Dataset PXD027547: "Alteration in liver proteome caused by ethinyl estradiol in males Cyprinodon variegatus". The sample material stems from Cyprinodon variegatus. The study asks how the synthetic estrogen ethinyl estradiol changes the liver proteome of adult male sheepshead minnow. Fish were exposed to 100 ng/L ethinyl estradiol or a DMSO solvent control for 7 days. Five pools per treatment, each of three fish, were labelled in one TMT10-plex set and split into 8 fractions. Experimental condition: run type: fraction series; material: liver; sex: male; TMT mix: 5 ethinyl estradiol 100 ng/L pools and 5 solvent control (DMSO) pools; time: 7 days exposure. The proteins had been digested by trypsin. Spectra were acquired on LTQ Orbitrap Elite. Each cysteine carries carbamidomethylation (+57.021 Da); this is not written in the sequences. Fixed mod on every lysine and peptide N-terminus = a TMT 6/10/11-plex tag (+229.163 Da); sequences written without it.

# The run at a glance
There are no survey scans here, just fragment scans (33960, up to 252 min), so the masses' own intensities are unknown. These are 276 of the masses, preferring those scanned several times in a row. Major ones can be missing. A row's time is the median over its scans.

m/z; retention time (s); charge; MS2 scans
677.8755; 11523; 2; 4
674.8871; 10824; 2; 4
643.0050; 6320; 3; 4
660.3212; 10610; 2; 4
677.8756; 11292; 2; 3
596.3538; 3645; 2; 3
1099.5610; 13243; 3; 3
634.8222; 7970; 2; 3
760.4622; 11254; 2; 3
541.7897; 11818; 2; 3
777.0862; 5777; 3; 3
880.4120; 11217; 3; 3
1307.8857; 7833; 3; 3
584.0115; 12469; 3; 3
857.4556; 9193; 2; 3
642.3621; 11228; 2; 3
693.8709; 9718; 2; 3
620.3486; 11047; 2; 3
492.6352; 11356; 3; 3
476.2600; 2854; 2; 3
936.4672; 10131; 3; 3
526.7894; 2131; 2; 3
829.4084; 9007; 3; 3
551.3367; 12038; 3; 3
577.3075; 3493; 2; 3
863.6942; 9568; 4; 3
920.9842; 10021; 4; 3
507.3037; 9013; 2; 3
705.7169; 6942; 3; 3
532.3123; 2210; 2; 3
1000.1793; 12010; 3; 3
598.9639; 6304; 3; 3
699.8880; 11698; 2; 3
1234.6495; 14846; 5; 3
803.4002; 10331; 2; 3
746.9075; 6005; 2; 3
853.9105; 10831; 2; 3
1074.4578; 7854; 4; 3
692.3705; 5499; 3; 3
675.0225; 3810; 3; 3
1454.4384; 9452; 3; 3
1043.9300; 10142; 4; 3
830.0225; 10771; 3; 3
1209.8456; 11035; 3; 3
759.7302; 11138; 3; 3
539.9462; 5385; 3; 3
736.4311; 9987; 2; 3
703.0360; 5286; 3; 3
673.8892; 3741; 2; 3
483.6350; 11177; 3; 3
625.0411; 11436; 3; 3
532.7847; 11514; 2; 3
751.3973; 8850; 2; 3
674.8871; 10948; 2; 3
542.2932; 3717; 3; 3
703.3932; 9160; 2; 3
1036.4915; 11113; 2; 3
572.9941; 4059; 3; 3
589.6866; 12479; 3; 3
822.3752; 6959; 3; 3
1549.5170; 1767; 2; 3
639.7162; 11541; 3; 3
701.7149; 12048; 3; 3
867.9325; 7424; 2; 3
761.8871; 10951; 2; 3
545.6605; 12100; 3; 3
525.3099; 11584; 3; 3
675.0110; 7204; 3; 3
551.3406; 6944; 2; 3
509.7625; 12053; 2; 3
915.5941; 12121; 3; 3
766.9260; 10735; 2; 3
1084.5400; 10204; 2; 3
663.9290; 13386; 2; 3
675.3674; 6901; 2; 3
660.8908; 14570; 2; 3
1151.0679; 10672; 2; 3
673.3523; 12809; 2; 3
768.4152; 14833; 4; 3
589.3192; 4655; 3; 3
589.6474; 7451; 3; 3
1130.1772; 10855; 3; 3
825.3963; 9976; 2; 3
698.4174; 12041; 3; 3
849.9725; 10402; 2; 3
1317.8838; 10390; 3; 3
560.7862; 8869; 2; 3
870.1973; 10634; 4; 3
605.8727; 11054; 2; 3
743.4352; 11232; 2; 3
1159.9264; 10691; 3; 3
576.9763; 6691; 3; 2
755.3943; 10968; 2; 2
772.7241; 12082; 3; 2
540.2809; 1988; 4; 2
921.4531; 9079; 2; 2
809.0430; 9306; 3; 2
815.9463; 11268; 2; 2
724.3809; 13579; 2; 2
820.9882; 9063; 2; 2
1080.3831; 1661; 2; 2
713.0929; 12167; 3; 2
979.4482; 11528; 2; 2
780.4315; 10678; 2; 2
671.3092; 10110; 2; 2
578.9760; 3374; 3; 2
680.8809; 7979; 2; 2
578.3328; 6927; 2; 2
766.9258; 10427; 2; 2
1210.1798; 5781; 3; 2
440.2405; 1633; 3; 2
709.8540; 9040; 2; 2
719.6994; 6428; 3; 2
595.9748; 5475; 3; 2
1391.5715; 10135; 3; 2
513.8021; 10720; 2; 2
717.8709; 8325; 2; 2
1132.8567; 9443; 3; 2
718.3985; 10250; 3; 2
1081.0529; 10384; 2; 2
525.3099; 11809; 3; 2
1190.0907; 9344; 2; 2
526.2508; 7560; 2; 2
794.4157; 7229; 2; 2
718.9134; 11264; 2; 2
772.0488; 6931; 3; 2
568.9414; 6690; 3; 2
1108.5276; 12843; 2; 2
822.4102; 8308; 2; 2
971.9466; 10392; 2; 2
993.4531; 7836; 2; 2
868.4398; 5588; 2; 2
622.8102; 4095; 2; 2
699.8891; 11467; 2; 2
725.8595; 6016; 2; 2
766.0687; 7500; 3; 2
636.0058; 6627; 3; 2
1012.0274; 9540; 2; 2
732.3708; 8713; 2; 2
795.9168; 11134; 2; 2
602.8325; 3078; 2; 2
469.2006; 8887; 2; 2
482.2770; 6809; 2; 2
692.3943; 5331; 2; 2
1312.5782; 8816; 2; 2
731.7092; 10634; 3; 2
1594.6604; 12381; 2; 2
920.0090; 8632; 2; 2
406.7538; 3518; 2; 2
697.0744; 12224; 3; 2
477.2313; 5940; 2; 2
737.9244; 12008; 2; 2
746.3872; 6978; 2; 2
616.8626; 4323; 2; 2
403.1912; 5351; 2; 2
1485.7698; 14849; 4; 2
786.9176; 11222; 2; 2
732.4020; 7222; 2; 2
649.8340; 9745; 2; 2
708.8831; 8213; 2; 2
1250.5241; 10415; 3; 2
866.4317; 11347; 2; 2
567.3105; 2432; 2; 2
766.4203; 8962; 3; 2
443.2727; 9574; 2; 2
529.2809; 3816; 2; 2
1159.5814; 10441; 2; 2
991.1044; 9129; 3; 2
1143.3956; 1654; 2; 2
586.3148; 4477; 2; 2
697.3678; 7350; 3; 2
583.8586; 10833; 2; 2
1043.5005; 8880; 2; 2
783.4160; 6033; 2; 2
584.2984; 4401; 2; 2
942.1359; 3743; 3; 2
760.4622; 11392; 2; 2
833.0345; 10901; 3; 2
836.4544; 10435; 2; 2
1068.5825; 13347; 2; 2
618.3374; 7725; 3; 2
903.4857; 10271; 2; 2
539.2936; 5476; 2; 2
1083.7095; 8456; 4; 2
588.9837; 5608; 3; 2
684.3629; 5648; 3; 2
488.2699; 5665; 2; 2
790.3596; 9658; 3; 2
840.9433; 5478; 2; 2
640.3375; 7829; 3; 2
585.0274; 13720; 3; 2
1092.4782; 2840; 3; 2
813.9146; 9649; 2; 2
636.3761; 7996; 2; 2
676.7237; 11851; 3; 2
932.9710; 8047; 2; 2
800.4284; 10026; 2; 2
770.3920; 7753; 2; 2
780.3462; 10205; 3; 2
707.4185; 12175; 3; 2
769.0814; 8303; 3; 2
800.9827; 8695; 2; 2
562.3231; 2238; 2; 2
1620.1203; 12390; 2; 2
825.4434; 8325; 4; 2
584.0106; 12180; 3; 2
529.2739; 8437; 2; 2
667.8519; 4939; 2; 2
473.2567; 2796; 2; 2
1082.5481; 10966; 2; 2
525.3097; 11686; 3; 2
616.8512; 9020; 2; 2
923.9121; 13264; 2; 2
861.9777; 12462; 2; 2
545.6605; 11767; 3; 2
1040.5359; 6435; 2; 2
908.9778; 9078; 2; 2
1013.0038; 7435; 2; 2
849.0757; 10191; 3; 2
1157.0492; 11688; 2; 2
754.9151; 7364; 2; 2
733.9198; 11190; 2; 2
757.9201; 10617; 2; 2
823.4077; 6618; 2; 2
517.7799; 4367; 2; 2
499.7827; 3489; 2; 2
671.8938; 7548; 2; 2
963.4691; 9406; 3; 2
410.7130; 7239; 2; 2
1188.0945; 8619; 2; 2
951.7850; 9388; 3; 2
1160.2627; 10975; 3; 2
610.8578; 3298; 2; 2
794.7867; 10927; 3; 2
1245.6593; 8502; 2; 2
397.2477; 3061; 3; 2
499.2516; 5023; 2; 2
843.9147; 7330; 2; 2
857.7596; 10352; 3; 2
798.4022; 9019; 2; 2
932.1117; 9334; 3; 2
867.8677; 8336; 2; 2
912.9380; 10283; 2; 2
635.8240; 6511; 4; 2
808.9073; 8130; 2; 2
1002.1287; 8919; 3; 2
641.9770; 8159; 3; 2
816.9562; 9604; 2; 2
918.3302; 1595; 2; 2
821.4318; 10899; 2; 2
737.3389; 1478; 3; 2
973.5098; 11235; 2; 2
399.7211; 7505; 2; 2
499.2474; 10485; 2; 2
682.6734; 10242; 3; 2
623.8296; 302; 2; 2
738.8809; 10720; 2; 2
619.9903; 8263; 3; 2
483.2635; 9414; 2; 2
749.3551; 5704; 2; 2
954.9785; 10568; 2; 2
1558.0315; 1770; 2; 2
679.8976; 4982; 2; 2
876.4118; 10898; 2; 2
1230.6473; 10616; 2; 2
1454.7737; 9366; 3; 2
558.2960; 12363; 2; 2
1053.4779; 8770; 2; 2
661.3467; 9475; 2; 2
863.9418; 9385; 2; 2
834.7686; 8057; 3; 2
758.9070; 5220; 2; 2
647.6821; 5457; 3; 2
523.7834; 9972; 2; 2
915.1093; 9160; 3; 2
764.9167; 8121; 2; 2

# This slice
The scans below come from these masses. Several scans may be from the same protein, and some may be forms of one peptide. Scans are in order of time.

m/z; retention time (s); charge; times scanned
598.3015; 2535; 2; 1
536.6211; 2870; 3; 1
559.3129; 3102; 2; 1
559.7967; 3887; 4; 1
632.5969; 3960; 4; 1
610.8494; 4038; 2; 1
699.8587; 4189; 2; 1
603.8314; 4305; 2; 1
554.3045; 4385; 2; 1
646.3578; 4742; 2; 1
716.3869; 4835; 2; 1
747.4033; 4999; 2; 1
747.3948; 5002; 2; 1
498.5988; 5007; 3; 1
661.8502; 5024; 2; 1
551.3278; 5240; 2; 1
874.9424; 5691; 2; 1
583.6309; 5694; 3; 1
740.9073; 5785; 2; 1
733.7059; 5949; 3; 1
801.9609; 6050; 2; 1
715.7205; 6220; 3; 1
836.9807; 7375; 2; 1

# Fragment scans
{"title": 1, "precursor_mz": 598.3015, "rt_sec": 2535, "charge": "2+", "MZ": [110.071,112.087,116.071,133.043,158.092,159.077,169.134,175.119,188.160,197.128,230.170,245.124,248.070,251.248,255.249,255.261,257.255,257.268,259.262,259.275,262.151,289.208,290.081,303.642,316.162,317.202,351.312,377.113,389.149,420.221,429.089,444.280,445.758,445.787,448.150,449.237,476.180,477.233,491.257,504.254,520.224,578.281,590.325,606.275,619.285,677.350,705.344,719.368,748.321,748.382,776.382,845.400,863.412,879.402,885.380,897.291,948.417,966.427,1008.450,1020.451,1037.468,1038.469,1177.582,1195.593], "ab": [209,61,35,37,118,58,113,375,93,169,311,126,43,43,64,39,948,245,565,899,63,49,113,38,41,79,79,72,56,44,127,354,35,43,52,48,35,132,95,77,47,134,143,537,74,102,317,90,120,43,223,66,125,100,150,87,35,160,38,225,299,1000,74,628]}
Candidates:
1) SCEVASASR (99%)
Protein: Zona pellucida sperm-binding protein 4 (A0A3Q2FKU6)
Fragment matches:
  112.087 imm. R-NH3
  133.043 imm. C(cam)
  158.092 y1-NH3
  175.119 y1
  230.170 cleaved tag
  245.124 y2-NH3
  262.151 y2
  289.208 a1
  316.162 y3-NH3
  317.202 b1
  389.149 int(CEV)
  420.221 y4
  449.237 a2
  477.233 b2
  491.257 y5
  578.281 a3
  590.325 y6
  606.275 b3
  677.350 a4
  705.344 b4
  719.368 y7
  748.382 a5
  776.382 b5
  845.400 b6-H2O
  863.412 b6
  879.402 y8
  1195.593 precursor

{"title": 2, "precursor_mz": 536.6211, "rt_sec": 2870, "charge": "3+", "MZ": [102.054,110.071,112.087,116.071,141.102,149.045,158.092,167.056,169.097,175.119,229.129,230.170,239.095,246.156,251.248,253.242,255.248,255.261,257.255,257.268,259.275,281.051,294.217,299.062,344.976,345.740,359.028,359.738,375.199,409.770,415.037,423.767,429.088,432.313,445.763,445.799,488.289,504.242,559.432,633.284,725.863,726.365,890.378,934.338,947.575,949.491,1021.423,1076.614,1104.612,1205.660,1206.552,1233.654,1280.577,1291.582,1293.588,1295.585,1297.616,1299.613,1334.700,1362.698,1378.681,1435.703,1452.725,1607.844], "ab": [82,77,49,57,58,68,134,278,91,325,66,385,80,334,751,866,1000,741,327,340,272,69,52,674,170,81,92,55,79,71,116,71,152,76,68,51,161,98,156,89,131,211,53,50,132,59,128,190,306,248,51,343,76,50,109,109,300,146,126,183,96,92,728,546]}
Candidates:
1) KMQEEEEAR (99%)
Protein: Drebrin 1 (A0A3Q2G3L2)
Fragment matches:
  102.054 imm. E
  112.087 imm. R-NH3
  158.092 y1-NH3
  175.119 y1
  229.129 y2-NH3
  230.170 cleaved tag
  246.156 y2
  294.217 b1^2
  359.738 b2^2
  375.199 y3
  423.767 b3^2
  488.289 b4^2
  504.242 y4
  559.432 a1
  633.284 y5
  890.378 y7
  1021.423 y8
  1076.614 a5
  1104.612 b5
  1205.660 a6
  1233.654 b6
  1334.700 a7
  1362.698 b7
  1607.844 precursor

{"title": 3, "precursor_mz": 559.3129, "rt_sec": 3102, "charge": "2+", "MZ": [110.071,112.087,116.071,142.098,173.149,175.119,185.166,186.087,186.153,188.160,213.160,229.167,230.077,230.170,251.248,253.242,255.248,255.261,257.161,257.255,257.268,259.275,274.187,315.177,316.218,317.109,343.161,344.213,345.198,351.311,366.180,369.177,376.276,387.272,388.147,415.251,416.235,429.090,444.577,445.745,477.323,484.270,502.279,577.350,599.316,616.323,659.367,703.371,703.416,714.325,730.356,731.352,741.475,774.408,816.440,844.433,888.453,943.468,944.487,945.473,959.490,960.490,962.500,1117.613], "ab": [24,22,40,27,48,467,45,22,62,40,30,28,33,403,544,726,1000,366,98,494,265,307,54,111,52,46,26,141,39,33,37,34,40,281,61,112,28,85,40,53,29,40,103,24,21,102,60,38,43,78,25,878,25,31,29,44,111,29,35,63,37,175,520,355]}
Candidates:
1) NASNDIVR (99%)
Protein: 26S proteasome non-ATPase regulatory subunit 1 (A0A3Q2E1T3)
Fragment matches:
  112.087 imm. R-NH3
  175.119 y1
  230.170 cleaved tag
  257.161 y2-NH3
  274.187 y2
  316.218 a1
  317.109 int(SND)
  343.161 int(NDI)
  344.213 b1
  387.272 y3
  388.147 int(ASND)
  415.251 b2
  484.270 b3-H2O
  502.279 b3
  599.316 y5-NH3
  616.323 b4
  703.371 y6
  714.325 b5-NH3
  731.352 b5
  774.408 y7
  816.440 a6
  844.433 b6
  1117.613 precursor

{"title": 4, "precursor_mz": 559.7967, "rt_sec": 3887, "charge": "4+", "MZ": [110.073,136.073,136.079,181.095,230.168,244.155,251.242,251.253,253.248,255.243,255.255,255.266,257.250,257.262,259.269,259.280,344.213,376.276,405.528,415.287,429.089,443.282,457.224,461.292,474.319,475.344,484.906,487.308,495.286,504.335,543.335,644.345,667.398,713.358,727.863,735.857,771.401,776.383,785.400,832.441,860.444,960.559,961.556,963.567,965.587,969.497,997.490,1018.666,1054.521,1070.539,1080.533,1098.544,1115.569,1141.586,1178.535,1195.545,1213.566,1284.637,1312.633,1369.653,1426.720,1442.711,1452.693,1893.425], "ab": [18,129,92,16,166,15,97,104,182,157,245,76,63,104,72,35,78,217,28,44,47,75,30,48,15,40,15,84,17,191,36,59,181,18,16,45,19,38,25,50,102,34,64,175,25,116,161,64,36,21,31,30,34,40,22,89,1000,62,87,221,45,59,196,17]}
Candidates:
1) TRDEEHTDVGTVYQK (99%)
Protein: Drebrin 1 (A0A3Q2G3L2)
Fragment matches:
  110.073 imm. H
  244.155 y2-NH3^2
  376.276 y1
  457.224 b10^3
  487.308 y2-NH3
  504.335 y2
  667.398 y3
  735.857 b11^2
  776.383 b12-H2O^2
  969.497 a6
  997.490 b6
  1070.539 a7
  1080.533 b7-H2O
  1098.544 b7
  1195.545 b8-H2O
  1213.566 b8
  1284.637 a9
  1312.633 b9
  1369.653 b10
  1452.693 b11-H2O

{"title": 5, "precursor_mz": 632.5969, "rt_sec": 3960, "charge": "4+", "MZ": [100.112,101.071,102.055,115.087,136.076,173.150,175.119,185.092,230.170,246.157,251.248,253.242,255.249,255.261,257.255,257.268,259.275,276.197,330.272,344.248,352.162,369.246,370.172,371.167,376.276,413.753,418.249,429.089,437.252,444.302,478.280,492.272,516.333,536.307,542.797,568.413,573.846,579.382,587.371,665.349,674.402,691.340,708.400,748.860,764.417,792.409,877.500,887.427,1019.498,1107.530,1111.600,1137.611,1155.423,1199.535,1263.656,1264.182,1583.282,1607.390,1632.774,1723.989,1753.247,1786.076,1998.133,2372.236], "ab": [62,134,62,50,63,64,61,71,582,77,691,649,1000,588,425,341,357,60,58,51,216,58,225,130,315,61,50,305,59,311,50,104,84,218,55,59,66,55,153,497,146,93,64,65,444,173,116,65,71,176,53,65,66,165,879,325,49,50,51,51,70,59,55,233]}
Candidates:
1) RPIEEEEGPDDKSPNK (90%)
Protein: Interleukin enhancer binding factor 3b (A0A3Q2FMH3)
Fragment matches:
  102.055 imm. E
  230.170 cleaved tag
  376.276 y1
  492.272 b6^2
  516.333 y5^2
  568.413 a3
  573.846 y6^2
  579.382 b3-NH3
  587.371 y3
  674.402 y4
  691.340 b10^2
  708.400 y9^2
  748.860 b11^2
  1264.182 precursor^2

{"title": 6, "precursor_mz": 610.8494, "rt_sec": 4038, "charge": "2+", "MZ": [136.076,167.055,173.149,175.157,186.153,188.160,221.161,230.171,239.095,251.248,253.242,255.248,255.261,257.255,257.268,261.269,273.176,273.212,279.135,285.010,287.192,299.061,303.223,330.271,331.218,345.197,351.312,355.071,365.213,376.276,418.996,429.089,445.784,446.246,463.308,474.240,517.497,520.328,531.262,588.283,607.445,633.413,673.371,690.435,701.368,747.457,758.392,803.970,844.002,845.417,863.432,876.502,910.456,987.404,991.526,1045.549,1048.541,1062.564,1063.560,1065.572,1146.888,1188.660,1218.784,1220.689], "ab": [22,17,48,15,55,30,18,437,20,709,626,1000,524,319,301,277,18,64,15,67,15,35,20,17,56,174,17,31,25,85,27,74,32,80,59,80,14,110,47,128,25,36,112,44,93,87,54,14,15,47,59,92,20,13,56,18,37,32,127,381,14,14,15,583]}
Candidates:
1) DEGGLGSK (99%)
Protein: Vesicle-fusing ATPase (A0A3Q2FJQ8)
Fragment matches:
  230.171 cleaved tag
  345.197 b1
  376.276 y1
  446.246 a2
  463.308 y2
  474.240 b2
  520.328 y3
  531.262 b3
  588.283 b4
  633.413 y4
  673.371 a5
  690.435 y5
  701.368 b5
  747.457 y6
  758.392 b6
  845.417 b7
  876.502 y7
  1220.689 precursor

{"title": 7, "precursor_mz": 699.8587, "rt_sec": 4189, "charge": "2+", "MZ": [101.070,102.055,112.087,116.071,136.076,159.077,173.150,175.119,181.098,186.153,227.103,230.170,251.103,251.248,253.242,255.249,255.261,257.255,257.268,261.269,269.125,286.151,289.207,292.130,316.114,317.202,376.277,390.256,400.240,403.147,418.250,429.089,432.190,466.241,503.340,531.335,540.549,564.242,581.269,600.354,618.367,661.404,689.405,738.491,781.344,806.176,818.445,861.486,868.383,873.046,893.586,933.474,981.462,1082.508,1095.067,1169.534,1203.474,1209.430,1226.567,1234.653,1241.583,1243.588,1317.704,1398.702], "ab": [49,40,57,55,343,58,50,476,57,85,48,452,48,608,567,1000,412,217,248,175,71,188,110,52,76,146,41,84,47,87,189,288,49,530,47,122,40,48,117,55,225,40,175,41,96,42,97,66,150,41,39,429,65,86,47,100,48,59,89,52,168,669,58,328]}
Candidates:
1) STLSAEDYQR (99%)
Protein: Peroxisomal biogenesis factor 19 (A0A3Q2CFN4)
Fragment matches:
  101.070 imm. Q
  102.055 imm. E
  112.087 imm. R-NH3
  136.076 imm. Y
  175.119 y1
  230.170 cleaved tag
  286.151 y2-NH3
  289.207 a1
  316.114 int(AED)
  317.202 b1
  390.256 a2
  400.240 b2-H2O
  403.147 int(SAED)
  418.250 b2
  466.241 y3
  503.340 a3
  531.335 b3
  564.242 y4-NH3
  581.269 y4
  600.354 b4-H2O
  618.367 b4
  661.404 a5
  689.405 b5
  781.344 y6
  818.445 b6
  868.383 y7
  933.474 b7
  981.462 y8
  1082.508 y9
  1398.702 precursor

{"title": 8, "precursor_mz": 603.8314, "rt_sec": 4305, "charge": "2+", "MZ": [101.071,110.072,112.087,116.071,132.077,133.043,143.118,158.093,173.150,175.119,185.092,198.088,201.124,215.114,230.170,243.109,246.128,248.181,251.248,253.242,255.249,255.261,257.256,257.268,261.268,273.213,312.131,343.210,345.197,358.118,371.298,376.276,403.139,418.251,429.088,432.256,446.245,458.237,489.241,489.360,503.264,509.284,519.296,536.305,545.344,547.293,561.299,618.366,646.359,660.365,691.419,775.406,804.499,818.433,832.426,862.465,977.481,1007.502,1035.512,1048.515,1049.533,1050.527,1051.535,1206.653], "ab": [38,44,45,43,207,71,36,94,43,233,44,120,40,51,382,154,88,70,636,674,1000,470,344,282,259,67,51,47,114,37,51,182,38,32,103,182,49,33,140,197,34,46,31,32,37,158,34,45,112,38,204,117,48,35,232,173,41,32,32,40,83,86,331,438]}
Candidates:
1) DTTVEGLSR (99%)
Protein: enoyl-CoA hydratase (A0A3Q2EJ81)
Fragment matches:
  112.087 imm. R-NH3
  158.093 y1-NH3
  175.119 y1
  230.170 cleaved tag
  345.197 b1
  418.251 a2
  432.256 y4
  446.245 b2
  519.296 a3
  547.293 b3
  561.299 y5
  618.366 a4
  646.359 b4
  660.365 y6
  775.406 b5
  832.426 b6
  862.465 y8
  1206.653 precursor

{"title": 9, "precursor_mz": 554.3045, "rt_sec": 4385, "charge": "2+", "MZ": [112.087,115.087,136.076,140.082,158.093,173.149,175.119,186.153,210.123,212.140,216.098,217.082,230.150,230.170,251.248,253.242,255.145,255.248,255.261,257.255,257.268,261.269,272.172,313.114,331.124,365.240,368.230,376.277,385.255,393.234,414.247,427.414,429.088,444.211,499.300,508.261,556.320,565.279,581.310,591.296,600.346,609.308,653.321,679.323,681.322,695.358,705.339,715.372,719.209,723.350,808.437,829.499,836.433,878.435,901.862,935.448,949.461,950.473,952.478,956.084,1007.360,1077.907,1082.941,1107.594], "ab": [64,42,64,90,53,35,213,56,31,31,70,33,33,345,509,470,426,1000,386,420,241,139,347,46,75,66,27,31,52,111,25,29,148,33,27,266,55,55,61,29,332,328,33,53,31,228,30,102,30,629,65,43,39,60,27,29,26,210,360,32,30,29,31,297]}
Candidates:
1) YDTNIPR (99%)
Protein: Glucuronokinase with putative uridyl pyrophosphorylase (A0A3Q2CA97)
Fragment matches:
  112.087 imm. R-NH3
  136.076 imm. Y
  158.093 y1-NH3
  175.119 y1
  230.170 cleaved tag
  255.145 y2-NH3
  272.172 y2
  313.114 int(DTN-H2O)
  331.124 int(DTN)
  365.240 a1
  368.230 y3-NH3
  385.255 y3
  393.234 b1
  444.211 int(DTNI)
  499.300 y4
  508.261 b2
  581.310 a3
  591.296 b3-H2O
  600.346 y5
  609.308 b3
  695.358 a4
  705.339 b4-H2O
  715.372 y6
  723.350 b4
  808.437 a5
  836.433 b5
  1107.594 precursor

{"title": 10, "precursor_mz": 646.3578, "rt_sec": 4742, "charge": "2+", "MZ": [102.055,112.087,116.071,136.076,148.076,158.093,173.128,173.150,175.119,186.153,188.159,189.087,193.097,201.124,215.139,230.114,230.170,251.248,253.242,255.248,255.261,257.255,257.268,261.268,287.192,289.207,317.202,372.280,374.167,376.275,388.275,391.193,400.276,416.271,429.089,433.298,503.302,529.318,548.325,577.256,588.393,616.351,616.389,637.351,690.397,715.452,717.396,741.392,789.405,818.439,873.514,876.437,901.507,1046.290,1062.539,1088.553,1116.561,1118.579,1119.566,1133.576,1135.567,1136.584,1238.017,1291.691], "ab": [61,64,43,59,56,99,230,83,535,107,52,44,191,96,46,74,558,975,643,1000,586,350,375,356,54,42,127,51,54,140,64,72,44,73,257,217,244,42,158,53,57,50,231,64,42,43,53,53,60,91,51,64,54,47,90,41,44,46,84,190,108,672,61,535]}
Candidates:
1) SVSLVGESER (99%)
Protein: RNA helicase (A0A3Q2CVD1)
Fragment matches:
  102.055 imm. E
  112.087 imm. R-NH3
  158.093 y1-NH3
  175.119 y1
  230.170 cleaved tag
  289.207 a1
  317.202 b1
  374.167 y3-NH3
  388.275 a2
  391.193 y3
  416.271 b2
  503.302 b3
  577.256 y5
  588.393 a4
  616.389 b4
  637.351 precursor-H2O^2
  715.452 b5
  789.405 y7
  876.437 y8
  901.507 b7

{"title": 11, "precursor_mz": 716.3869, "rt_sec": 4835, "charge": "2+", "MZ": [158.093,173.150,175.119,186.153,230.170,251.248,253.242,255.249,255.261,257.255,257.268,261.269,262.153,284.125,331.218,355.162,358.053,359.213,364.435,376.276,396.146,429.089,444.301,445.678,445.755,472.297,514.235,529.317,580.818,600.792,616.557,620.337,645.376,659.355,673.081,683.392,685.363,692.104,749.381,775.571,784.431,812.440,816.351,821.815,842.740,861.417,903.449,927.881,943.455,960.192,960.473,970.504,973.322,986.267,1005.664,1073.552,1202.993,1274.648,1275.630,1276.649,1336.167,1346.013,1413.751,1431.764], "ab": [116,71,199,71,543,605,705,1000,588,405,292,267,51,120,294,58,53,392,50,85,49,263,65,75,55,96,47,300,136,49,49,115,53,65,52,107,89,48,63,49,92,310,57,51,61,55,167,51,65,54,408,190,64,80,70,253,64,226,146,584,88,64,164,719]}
Candidates:
1) ELGPGEASISSR (99%)
Protein: Tripartite motif containing 107 (A0A3Q2CJQ6)
Fragment matches:
  158.093 y1-NH3
  175.119 y1
  230.170 cleaved tag
  262.153 y2
  284.125 int(PGE)
  331.218 a1
  355.162 int(PGEA)
  359.213 b1
  444.301 a2
  472.297 b2
  529.317 b3
  620.337 y6
  683.392 b5
  749.381 y7
  812.440 b6
  903.449 y9
  943.455 y10-NH3
  960.473 y10
  970.504 b8
  1073.552 y11
  1431.764 precursor

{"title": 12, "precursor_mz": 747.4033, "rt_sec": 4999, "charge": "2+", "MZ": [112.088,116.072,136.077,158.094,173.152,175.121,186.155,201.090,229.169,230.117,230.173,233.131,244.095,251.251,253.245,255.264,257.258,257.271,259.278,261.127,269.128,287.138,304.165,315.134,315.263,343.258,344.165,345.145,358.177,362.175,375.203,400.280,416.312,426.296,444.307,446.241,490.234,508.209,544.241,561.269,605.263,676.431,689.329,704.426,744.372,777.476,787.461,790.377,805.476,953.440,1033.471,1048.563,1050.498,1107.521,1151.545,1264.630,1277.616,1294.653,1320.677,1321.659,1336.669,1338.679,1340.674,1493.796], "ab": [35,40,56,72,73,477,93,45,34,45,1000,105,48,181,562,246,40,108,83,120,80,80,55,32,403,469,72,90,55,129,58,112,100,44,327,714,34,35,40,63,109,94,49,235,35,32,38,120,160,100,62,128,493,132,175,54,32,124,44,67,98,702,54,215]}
Candidates:
1) LTPYTQDAAER (90%)
Protein: Apolipoprotein Ea (A0A3Q2CTE1)
Fragment matches:
  112.088 imm. R-NH3
  136.077 imm. Y
  158.094 y1-NH3
  175.121 y1
  201.090 int(AE)
  230.117 int(TQ)
  230.173 cleaved tag
  233.131 int(PY-CO)
  244.095 int(QD)
  261.127 int(PY)
  287.138 y2-NH3
  304.165 y2
  315.134 int(QDA)
  315.263 a1
  343.258 b1
  344.165 int(TPY-H2O)
  345.145 int(TQD)
  358.177 y3-NH3
  362.175 int(TPY)
  375.203 y3
  416.312 a2
  426.296 b2-H2O
  444.307 b2
  446.241 y4
  490.234 int(PYTQ)
  508.209 int(YTQD)
  544.241 y5-NH3
  561.269 y5
  605.263 int(PYTQD)
  676.431 a4
  689.329 y6
  704.426 b4
  777.476 a5
  787.461 b5-H2O
  790.377 y7
  805.476 b5
  953.440 y8
  1033.471 y9-NH3
  1048.563 b7
  1050.498 y9
  1151.545 y10
  1493.796 precursor

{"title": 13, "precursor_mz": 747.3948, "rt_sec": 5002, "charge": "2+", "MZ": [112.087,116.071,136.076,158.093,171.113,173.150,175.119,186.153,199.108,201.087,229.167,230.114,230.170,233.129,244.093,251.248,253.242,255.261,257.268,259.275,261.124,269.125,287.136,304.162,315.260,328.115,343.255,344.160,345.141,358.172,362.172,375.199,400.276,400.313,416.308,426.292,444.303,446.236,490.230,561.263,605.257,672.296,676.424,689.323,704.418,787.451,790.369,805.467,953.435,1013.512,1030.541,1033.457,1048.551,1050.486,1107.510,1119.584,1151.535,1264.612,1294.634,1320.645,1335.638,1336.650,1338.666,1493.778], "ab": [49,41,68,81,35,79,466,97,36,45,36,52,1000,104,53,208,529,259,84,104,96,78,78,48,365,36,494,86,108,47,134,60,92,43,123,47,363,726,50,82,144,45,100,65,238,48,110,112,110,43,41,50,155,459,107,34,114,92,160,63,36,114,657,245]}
Same precursor as scan 12 and at about the same time. Shared peaks include that scan's y3, y4, y5, y6, y7, y8, y9 and y10.
Candidates:
1) LTPYTQDAAER (99%)
Protein: Apolipoprotein Ea (A0A3Q2CTE1)
Fragment matches:
  112.087 imm. R-NH3
  136.076 imm. Y
  158.093 y1-NH3
  171.113 int(TP-CO)
  175.119 y1
  199.108 int(TP)
  201.087 int(AE)
  230.114 int(TQ)
  230.170 cleaved tag
  233.129 int(PY-CO)
  244.093 int(QD)
  261.124 int(PY)
  287.136 y2-NH3
  304.162 y2
  315.260 a1
  343.255 b1
  344.160 int(TPY-H2O)
  345.141 int(TQD)
  358.172 y3-NH3
  362.172 int(TPY)
  375.199 y3
  416.308 a2
  426.292 b2-H2O
  444.303 b2
  446.236 y4
  490.230 int(PYTQ)
  561.263 y5
  605.257 int(PYTQD)
  672.296 y6-NH3
  676.424 a4
  689.323 y6
  704.418 b4
  787.451 b5-H2O
  790.369 y7
  805.467 b5
  953.435 y8
  1030.541 b7-H2O
  1033.457 y9-NH3
  1048.551 b7
  1050.486 y9
  1119.584 b8
  1151.535 y10
  1493.778 precursor

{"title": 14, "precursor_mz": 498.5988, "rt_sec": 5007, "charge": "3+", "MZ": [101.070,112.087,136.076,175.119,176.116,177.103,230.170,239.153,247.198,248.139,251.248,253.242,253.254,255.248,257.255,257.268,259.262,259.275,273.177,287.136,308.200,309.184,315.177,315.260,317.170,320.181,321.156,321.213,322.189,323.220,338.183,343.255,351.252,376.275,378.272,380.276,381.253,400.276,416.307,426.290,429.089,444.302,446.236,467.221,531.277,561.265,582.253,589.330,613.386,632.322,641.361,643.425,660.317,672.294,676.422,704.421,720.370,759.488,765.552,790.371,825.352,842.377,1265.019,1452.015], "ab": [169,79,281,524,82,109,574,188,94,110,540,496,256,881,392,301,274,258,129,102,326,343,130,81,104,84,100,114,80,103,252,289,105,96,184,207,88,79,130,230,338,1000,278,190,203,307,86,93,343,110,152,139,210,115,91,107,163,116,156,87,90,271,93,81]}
Same neutral mass as scan 13, in a different charge state and at about the same time. Shared peaks include scan 13's b1, b2, b4, y1, y4, y5 and y7.
Candidates:
1) LTPYTQDAAER (99%)
Protein: Apolipoprotein Ea (A0A3Q2CTE1)
Fragment matches:
  101.070 imm. Q
  112.087 imm. R-NH3
  136.076 imm. Y
  175.119 y1
  230.170 cleaved tag
  287.136 y2-NH3
  315.260 a1
  343.255 b1
  416.307 a2
  426.290 b2-H2O
  444.302 b2
  446.236 y4
  561.265 y5
  672.294 y6-NH3
  676.422 a4
  704.421 b4
  790.371 y7

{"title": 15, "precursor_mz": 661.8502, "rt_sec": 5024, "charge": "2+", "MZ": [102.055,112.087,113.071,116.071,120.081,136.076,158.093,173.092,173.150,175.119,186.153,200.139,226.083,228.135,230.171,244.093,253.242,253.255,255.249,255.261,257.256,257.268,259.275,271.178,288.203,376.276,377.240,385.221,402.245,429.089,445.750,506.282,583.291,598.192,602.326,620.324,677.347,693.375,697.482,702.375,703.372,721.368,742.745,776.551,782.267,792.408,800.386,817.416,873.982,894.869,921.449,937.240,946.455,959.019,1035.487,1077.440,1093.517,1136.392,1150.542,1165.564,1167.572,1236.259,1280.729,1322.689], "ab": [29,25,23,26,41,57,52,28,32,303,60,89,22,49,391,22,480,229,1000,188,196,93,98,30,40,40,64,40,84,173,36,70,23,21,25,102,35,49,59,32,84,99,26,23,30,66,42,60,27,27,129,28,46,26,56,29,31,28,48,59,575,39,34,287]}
Candidates:
1) FENTAENLR (99%)
Protein: Apolipoprotein Ea (A0A3Q2CTE1)
Fragment matches:
  102.055 imm. E
  112.087 imm. R-NH3
  120.081 imm. F
  158.093 y1-NH3
  175.119 y1
  230.171 cleaved tag
  271.178 y2-NH3
  288.203 y2
  377.240 b1
  385.221 y3-NH3
  402.245 y3
  506.282 b2
  602.326 y5
  620.324 b3
  693.375 a4
  703.372 y6
  721.368 b4
  792.408 b5
  800.386 y7-NH3
  817.416 y7
  921.449 b6
  946.455 y8
  1035.487 b7
  1322.689 precursor

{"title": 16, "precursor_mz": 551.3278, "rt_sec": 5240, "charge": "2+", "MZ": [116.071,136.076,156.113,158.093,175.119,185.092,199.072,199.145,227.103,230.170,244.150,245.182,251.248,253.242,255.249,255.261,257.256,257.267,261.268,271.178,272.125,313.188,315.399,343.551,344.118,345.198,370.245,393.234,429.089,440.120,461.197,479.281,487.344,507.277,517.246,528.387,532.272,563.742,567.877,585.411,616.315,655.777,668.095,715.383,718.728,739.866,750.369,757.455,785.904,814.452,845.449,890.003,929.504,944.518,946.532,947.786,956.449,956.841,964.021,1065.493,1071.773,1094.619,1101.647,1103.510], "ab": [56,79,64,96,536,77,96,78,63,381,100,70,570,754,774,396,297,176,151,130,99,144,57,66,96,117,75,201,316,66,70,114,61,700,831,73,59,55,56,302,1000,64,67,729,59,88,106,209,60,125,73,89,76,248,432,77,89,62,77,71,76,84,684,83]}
Candidates:
1) DGDVVVLR (98%)
Protein: DNA-damage inducible protein 2 (A0A3Q2DE73)
Fragment matches:
  158.093 y1-NH3
  175.119 y1
  230.170 cleaved tag
  271.178 y2-NH3
  272.125 int(GDV)
  345.198 b1
  370.245 y3-NH3
  517.246 b3
  585.411 y5
  616.315 b4
  715.383 b5
  757.455 y7
  814.452 b6
  1101.647 precursor

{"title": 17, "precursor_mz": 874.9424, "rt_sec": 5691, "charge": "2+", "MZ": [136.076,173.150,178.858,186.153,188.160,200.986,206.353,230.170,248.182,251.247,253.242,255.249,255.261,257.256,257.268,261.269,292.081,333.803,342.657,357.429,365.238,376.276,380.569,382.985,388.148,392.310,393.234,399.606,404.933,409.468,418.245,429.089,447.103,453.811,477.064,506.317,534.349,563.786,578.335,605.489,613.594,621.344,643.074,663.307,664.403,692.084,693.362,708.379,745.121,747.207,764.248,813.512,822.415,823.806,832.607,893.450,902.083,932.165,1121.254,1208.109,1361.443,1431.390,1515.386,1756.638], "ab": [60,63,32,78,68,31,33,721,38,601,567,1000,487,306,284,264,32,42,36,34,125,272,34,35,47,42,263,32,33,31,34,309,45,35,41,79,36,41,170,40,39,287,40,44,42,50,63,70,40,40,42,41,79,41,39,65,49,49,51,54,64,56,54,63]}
Candidates:
1) YIDSNAYDSDK (99%)
Protein: Vesicle-fusing ATPase (A0A3Q2FJQ8)
Fragment matches:
  136.076 imm. Y
  230.170 cleaved tag
  365.238 a1
  376.276 y1
  393.234 b1
  506.317 b2
  578.335 y3
  621.344 b3
  693.362 y4
  708.379 b4
  822.415 b5
  893.450 b6

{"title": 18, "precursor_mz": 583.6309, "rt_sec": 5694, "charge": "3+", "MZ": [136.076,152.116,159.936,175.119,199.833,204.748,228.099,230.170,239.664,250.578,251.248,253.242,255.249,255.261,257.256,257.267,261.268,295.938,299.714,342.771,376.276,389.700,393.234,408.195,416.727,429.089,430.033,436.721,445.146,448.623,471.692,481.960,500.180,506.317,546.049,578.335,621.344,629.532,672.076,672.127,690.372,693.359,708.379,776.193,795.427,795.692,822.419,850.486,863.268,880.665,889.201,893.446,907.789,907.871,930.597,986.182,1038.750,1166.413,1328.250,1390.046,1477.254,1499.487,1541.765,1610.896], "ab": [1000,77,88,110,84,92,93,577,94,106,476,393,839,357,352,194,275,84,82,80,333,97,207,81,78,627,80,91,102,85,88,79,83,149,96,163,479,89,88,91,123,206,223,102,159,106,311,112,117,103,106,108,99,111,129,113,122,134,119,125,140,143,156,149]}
The same neutral mass as scan 17, at another charge and at about the same time. Recurring here: scan 17's b1, b2, b3, b4, b5, y1, y3 and y4.
Candidates:
1) YIDSNAYDSDK (99%)
Protein: Vesicle-fusing ATPase (A0A3Q2FJQ8)
Fragment matches:
  136.076 imm. Y
  230.170 cleaved tag
  376.276 y1
  393.234 b1
  506.317 b2
  578.335 y3
  621.344 b3
  690.372 b4-H2O
  693.359 y4
  708.379 b4
  822.419 b5

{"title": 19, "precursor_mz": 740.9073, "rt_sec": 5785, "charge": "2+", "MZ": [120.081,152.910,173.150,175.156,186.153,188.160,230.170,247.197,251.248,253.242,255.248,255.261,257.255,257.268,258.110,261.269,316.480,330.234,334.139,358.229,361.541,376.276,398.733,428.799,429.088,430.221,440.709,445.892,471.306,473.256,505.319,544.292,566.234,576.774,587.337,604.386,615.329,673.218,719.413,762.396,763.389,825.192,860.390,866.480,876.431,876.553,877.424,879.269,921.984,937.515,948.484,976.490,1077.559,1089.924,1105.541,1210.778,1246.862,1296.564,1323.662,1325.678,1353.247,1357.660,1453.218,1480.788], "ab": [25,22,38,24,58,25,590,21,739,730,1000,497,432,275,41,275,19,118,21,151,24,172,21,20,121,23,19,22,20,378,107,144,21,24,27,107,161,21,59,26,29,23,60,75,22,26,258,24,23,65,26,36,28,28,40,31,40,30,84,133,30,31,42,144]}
Candidates:
1) QN[Deamidated]AAFDVEK (99%)
Protein: Acyl-coenzyme A oxidase (A0A3Q2D1G6)
Fragment matches:
  120.081 imm. F
  230.170 cleaved tag
  258.110 int(N[Deamidated]AA)
  330.234 a1
  334.139 int(AFD)
  358.229 b1
  376.276 y1
  473.256 b2
  505.319 y2
  544.292 b3
  587.337 a4
  604.386 y3
  615.329 b4
  719.413 y4
  762.396 b5
  860.390 b6-NH3
  866.480 y5
  877.424 b6
  937.515 y6
  976.490 b7
  1105.541 b8

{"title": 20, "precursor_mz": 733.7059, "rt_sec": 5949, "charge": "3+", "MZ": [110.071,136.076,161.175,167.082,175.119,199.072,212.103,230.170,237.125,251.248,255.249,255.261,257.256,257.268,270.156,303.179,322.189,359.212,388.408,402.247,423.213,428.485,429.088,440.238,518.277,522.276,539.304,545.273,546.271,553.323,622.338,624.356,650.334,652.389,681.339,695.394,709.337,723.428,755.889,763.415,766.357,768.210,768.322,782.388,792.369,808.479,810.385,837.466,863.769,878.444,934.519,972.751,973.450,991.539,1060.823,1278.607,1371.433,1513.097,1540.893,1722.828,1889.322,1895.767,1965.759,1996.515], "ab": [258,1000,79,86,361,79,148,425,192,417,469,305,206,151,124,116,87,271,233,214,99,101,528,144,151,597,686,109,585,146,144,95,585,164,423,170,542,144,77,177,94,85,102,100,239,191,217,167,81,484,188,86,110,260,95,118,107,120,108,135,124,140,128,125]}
Candidates:
1) EYQLDTNN[Deamidated]GPNALHGGLR (80%)
2) EYQLDTN[Deamidated]NGPNALHGGLR (10%)
Protein: Galactose mutarotase (A0A3Q2DH11)
Fragment matches (first sequence):
  110.071 imm. H
  136.076 imm. Y
  175.119 y1
  212.103 int(PN)
  230.170 cleaved tag
  270.156 y5^2
  322.189 int(ALH)
  359.212 b1
  402.247 y4
  522.276 b2
  539.304 y5
  545.273 y11-NH3^2
  622.338 a3
  650.334 b3
  652.389 y6
  723.428 y7
  763.415 b4
  837.466 y8
  878.444 b5
  934.519 y9
  991.539 y10

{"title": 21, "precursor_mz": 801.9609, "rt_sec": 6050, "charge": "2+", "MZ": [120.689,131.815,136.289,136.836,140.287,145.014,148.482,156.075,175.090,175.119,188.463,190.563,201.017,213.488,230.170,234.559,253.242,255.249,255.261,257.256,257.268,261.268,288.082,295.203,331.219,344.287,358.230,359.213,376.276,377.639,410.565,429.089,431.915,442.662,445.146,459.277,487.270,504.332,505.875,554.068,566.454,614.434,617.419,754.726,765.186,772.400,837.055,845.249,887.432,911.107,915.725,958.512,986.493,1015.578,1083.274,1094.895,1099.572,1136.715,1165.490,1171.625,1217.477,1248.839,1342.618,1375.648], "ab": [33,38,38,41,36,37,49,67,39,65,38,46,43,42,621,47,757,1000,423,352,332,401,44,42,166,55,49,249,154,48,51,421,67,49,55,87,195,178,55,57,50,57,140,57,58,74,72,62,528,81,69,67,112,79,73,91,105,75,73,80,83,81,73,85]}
Candidates:
1) EQLGDDVIQK (99%)
Protein: Phosphomannomutase (A0A3Q2DTR4)
Fragment matches:
  230.170 cleaved tag
  288.082 int(GDD)
  331.219 a1
  359.213 b1
  376.276 y1
  459.277 a2
  487.270 b2
  504.332 y2
  617.419 y3
  772.400 b5
  887.432 b6
  986.493 b7
  1099.572 b8

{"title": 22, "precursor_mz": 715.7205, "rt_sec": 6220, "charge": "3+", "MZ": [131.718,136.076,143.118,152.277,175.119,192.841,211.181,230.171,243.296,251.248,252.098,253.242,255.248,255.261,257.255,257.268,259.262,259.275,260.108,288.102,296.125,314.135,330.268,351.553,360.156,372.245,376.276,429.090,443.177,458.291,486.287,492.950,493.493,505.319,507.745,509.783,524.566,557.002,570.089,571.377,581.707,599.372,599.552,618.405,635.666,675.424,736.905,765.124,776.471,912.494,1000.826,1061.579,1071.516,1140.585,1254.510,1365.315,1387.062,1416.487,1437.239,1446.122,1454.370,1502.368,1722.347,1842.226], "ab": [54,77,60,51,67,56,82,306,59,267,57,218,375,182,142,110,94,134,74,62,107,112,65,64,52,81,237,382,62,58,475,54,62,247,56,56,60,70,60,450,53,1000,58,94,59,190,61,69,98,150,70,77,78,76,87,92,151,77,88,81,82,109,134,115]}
Candidates:
1) AAGGIPTDEEQATGLEK (99%)
Protein: Cytochrome c oxidase subunit 5B, mitochondrial (A0A3Q2DX70)
Fragment matches:
  230.171 cleaved tag
  296.125 int(PTD-H2O)
  314.135 int(PTD)
  372.245 b2
  376.276 y1
  443.177 int(PTDE)
  458.291 a4
  486.287 b4
  505.319 y2
  571.377 a5
  599.372 b5
  618.405 y3
  675.424 y4
  776.471 y5
  912.494 b8

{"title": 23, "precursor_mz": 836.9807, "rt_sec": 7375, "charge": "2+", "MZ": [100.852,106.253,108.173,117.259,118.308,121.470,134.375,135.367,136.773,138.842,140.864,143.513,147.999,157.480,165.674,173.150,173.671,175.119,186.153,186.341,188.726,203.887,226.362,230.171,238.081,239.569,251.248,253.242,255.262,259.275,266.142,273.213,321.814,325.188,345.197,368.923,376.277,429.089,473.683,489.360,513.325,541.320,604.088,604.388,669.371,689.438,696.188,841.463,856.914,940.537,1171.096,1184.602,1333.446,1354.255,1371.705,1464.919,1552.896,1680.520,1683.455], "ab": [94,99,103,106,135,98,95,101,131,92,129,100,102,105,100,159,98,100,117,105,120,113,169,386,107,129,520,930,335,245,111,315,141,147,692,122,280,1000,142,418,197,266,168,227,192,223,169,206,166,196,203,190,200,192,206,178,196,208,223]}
Candidates:
1) DPVQTAVEDIK (98%)
Protein: Apolipoprotein Ea (A0A3Q2CTE1)
Fragment matches:
  230.171 cleaved tag
  325.188 int(PVQ)
  345.197 b1
  376.277 y1
  489.360 y2
  513.325 a3
  541.320 b3
  604.388 y3
  669.371 b4
  841.463 b6
  940.537 b7
  1184.602 b9

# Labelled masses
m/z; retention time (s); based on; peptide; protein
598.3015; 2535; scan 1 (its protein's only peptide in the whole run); SCEVASASR; Zona pellucida sperm-binding protein 4 (A0A3Q2FKU6) (rests on one peptide)
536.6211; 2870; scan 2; KMQEEEEAR; Drebrin 1 (A0A3Q2G3L2)
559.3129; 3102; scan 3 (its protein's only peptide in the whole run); NASNDIVR; 26S proteasome non-ATPase regulatory subunit 1 (A0A3Q2E1T3) (rests on one peptide)
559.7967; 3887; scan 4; TRDEEHTDVGTVYQK; Drebrin 1 (A0A3Q2G3L2)
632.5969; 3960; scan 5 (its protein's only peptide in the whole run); RPIEEEEGPDDKSPNK; Interleukin enhancer binding factor 3b (A0A3Q2FMH3) (rests on one peptide)
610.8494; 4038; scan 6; DEGGLGSK; Vesicle-fusing ATPase (A0A3Q2FJQ8)
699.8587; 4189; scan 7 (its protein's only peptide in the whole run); STLSAEDYQR; Peroxisomal biogenesis factor 19 (A0A3Q2CFN4) (rests on one peptide)
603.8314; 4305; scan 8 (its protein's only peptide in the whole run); DTTVEGLSR; enoyl-CoA hydratase (A0A3Q2EJ81) (rests on one peptide)
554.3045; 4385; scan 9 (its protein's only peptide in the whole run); YDTNIPR; Glucuronokinase with putative uridyl pyrophosphorylase (A0A3Q2CA97) (rests on one peptide)
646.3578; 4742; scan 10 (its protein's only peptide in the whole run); SVSLVGESER; RNA helicase (A0A3Q2CVD1) (rests on one peptide)
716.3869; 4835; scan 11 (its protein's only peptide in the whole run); ELGPGEASISSR; Tripartite motif containing 107 (A0A3Q2CJQ6) (rests on one peptide)
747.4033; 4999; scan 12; LTPYTQDAAER; Apolipoprotein Ea (A0A3Q2CTE1)
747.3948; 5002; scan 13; LTPYTQDAAER; Apolipoprotein Ea (A0A3Q2CTE1)
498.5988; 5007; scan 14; LTPYTQDAAER; Apolipoprotein Ea (A0A3Q2CTE1)
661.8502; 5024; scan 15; FENTAENLR; Apolipoprotein Ea (A0A3Q2CTE1)
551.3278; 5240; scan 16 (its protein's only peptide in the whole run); DGDVVVLR; DNA-damage inducible protein 2 (A0A3Q2DE73) (rests on one peptide)
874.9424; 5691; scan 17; YIDSNAYDSDK; Vesicle-fusing ATPase (A0A3Q2FJQ8)
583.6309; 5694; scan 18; YIDSNAYDSDK; Vesicle-fusing ATPase (A0A3Q2FJQ8)
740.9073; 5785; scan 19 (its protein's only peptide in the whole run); QN[Deamidated]AAFDVEK; Acyl-coenzyme A oxidase (A0A3Q2D1G6) (rests on one peptide)
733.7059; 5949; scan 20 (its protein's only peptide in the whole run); EYQLDTNN[Deamidated]GPNALHGGLR (uncertain); Galactose mutarotase (A0A3Q2DH11) (rests on one peptide)
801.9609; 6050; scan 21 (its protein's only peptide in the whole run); EQLGDDVIQK; Phosphomannomutase (A0A3Q2DTR4) (rests on one peptide)
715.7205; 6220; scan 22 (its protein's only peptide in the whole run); AAGGIPTDEEQATGLEK; Cytochrome c oxidase subunit 5B, mitochondrial (A0A3Q2DX70) (rests on one peptide)
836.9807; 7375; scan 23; DPVQTAVEDIK; Apolipoprotein Ea (A0A3Q2CTE1)

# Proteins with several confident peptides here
- Scans 2 and 4: 2 peptides of Drebrin 1 (A0A3Q2G3L2). These scans cover residues 87-101 and 174-182 of its 507 residues.
- Scans 6, 17 and 18: 2 peptides of Vesicle-fusing ATPase (A0A3Q2FJQ8). These scans cover residues 105-115 and 735-742 of its 746 residues.
- Scans 12, 13, 14, 15 and 23: 3 peptides of Apolipoprotein Ea (A0A3Q2CTE1). These scans cover residues 95-105, 225-235 and 238-246 of its 271 residues.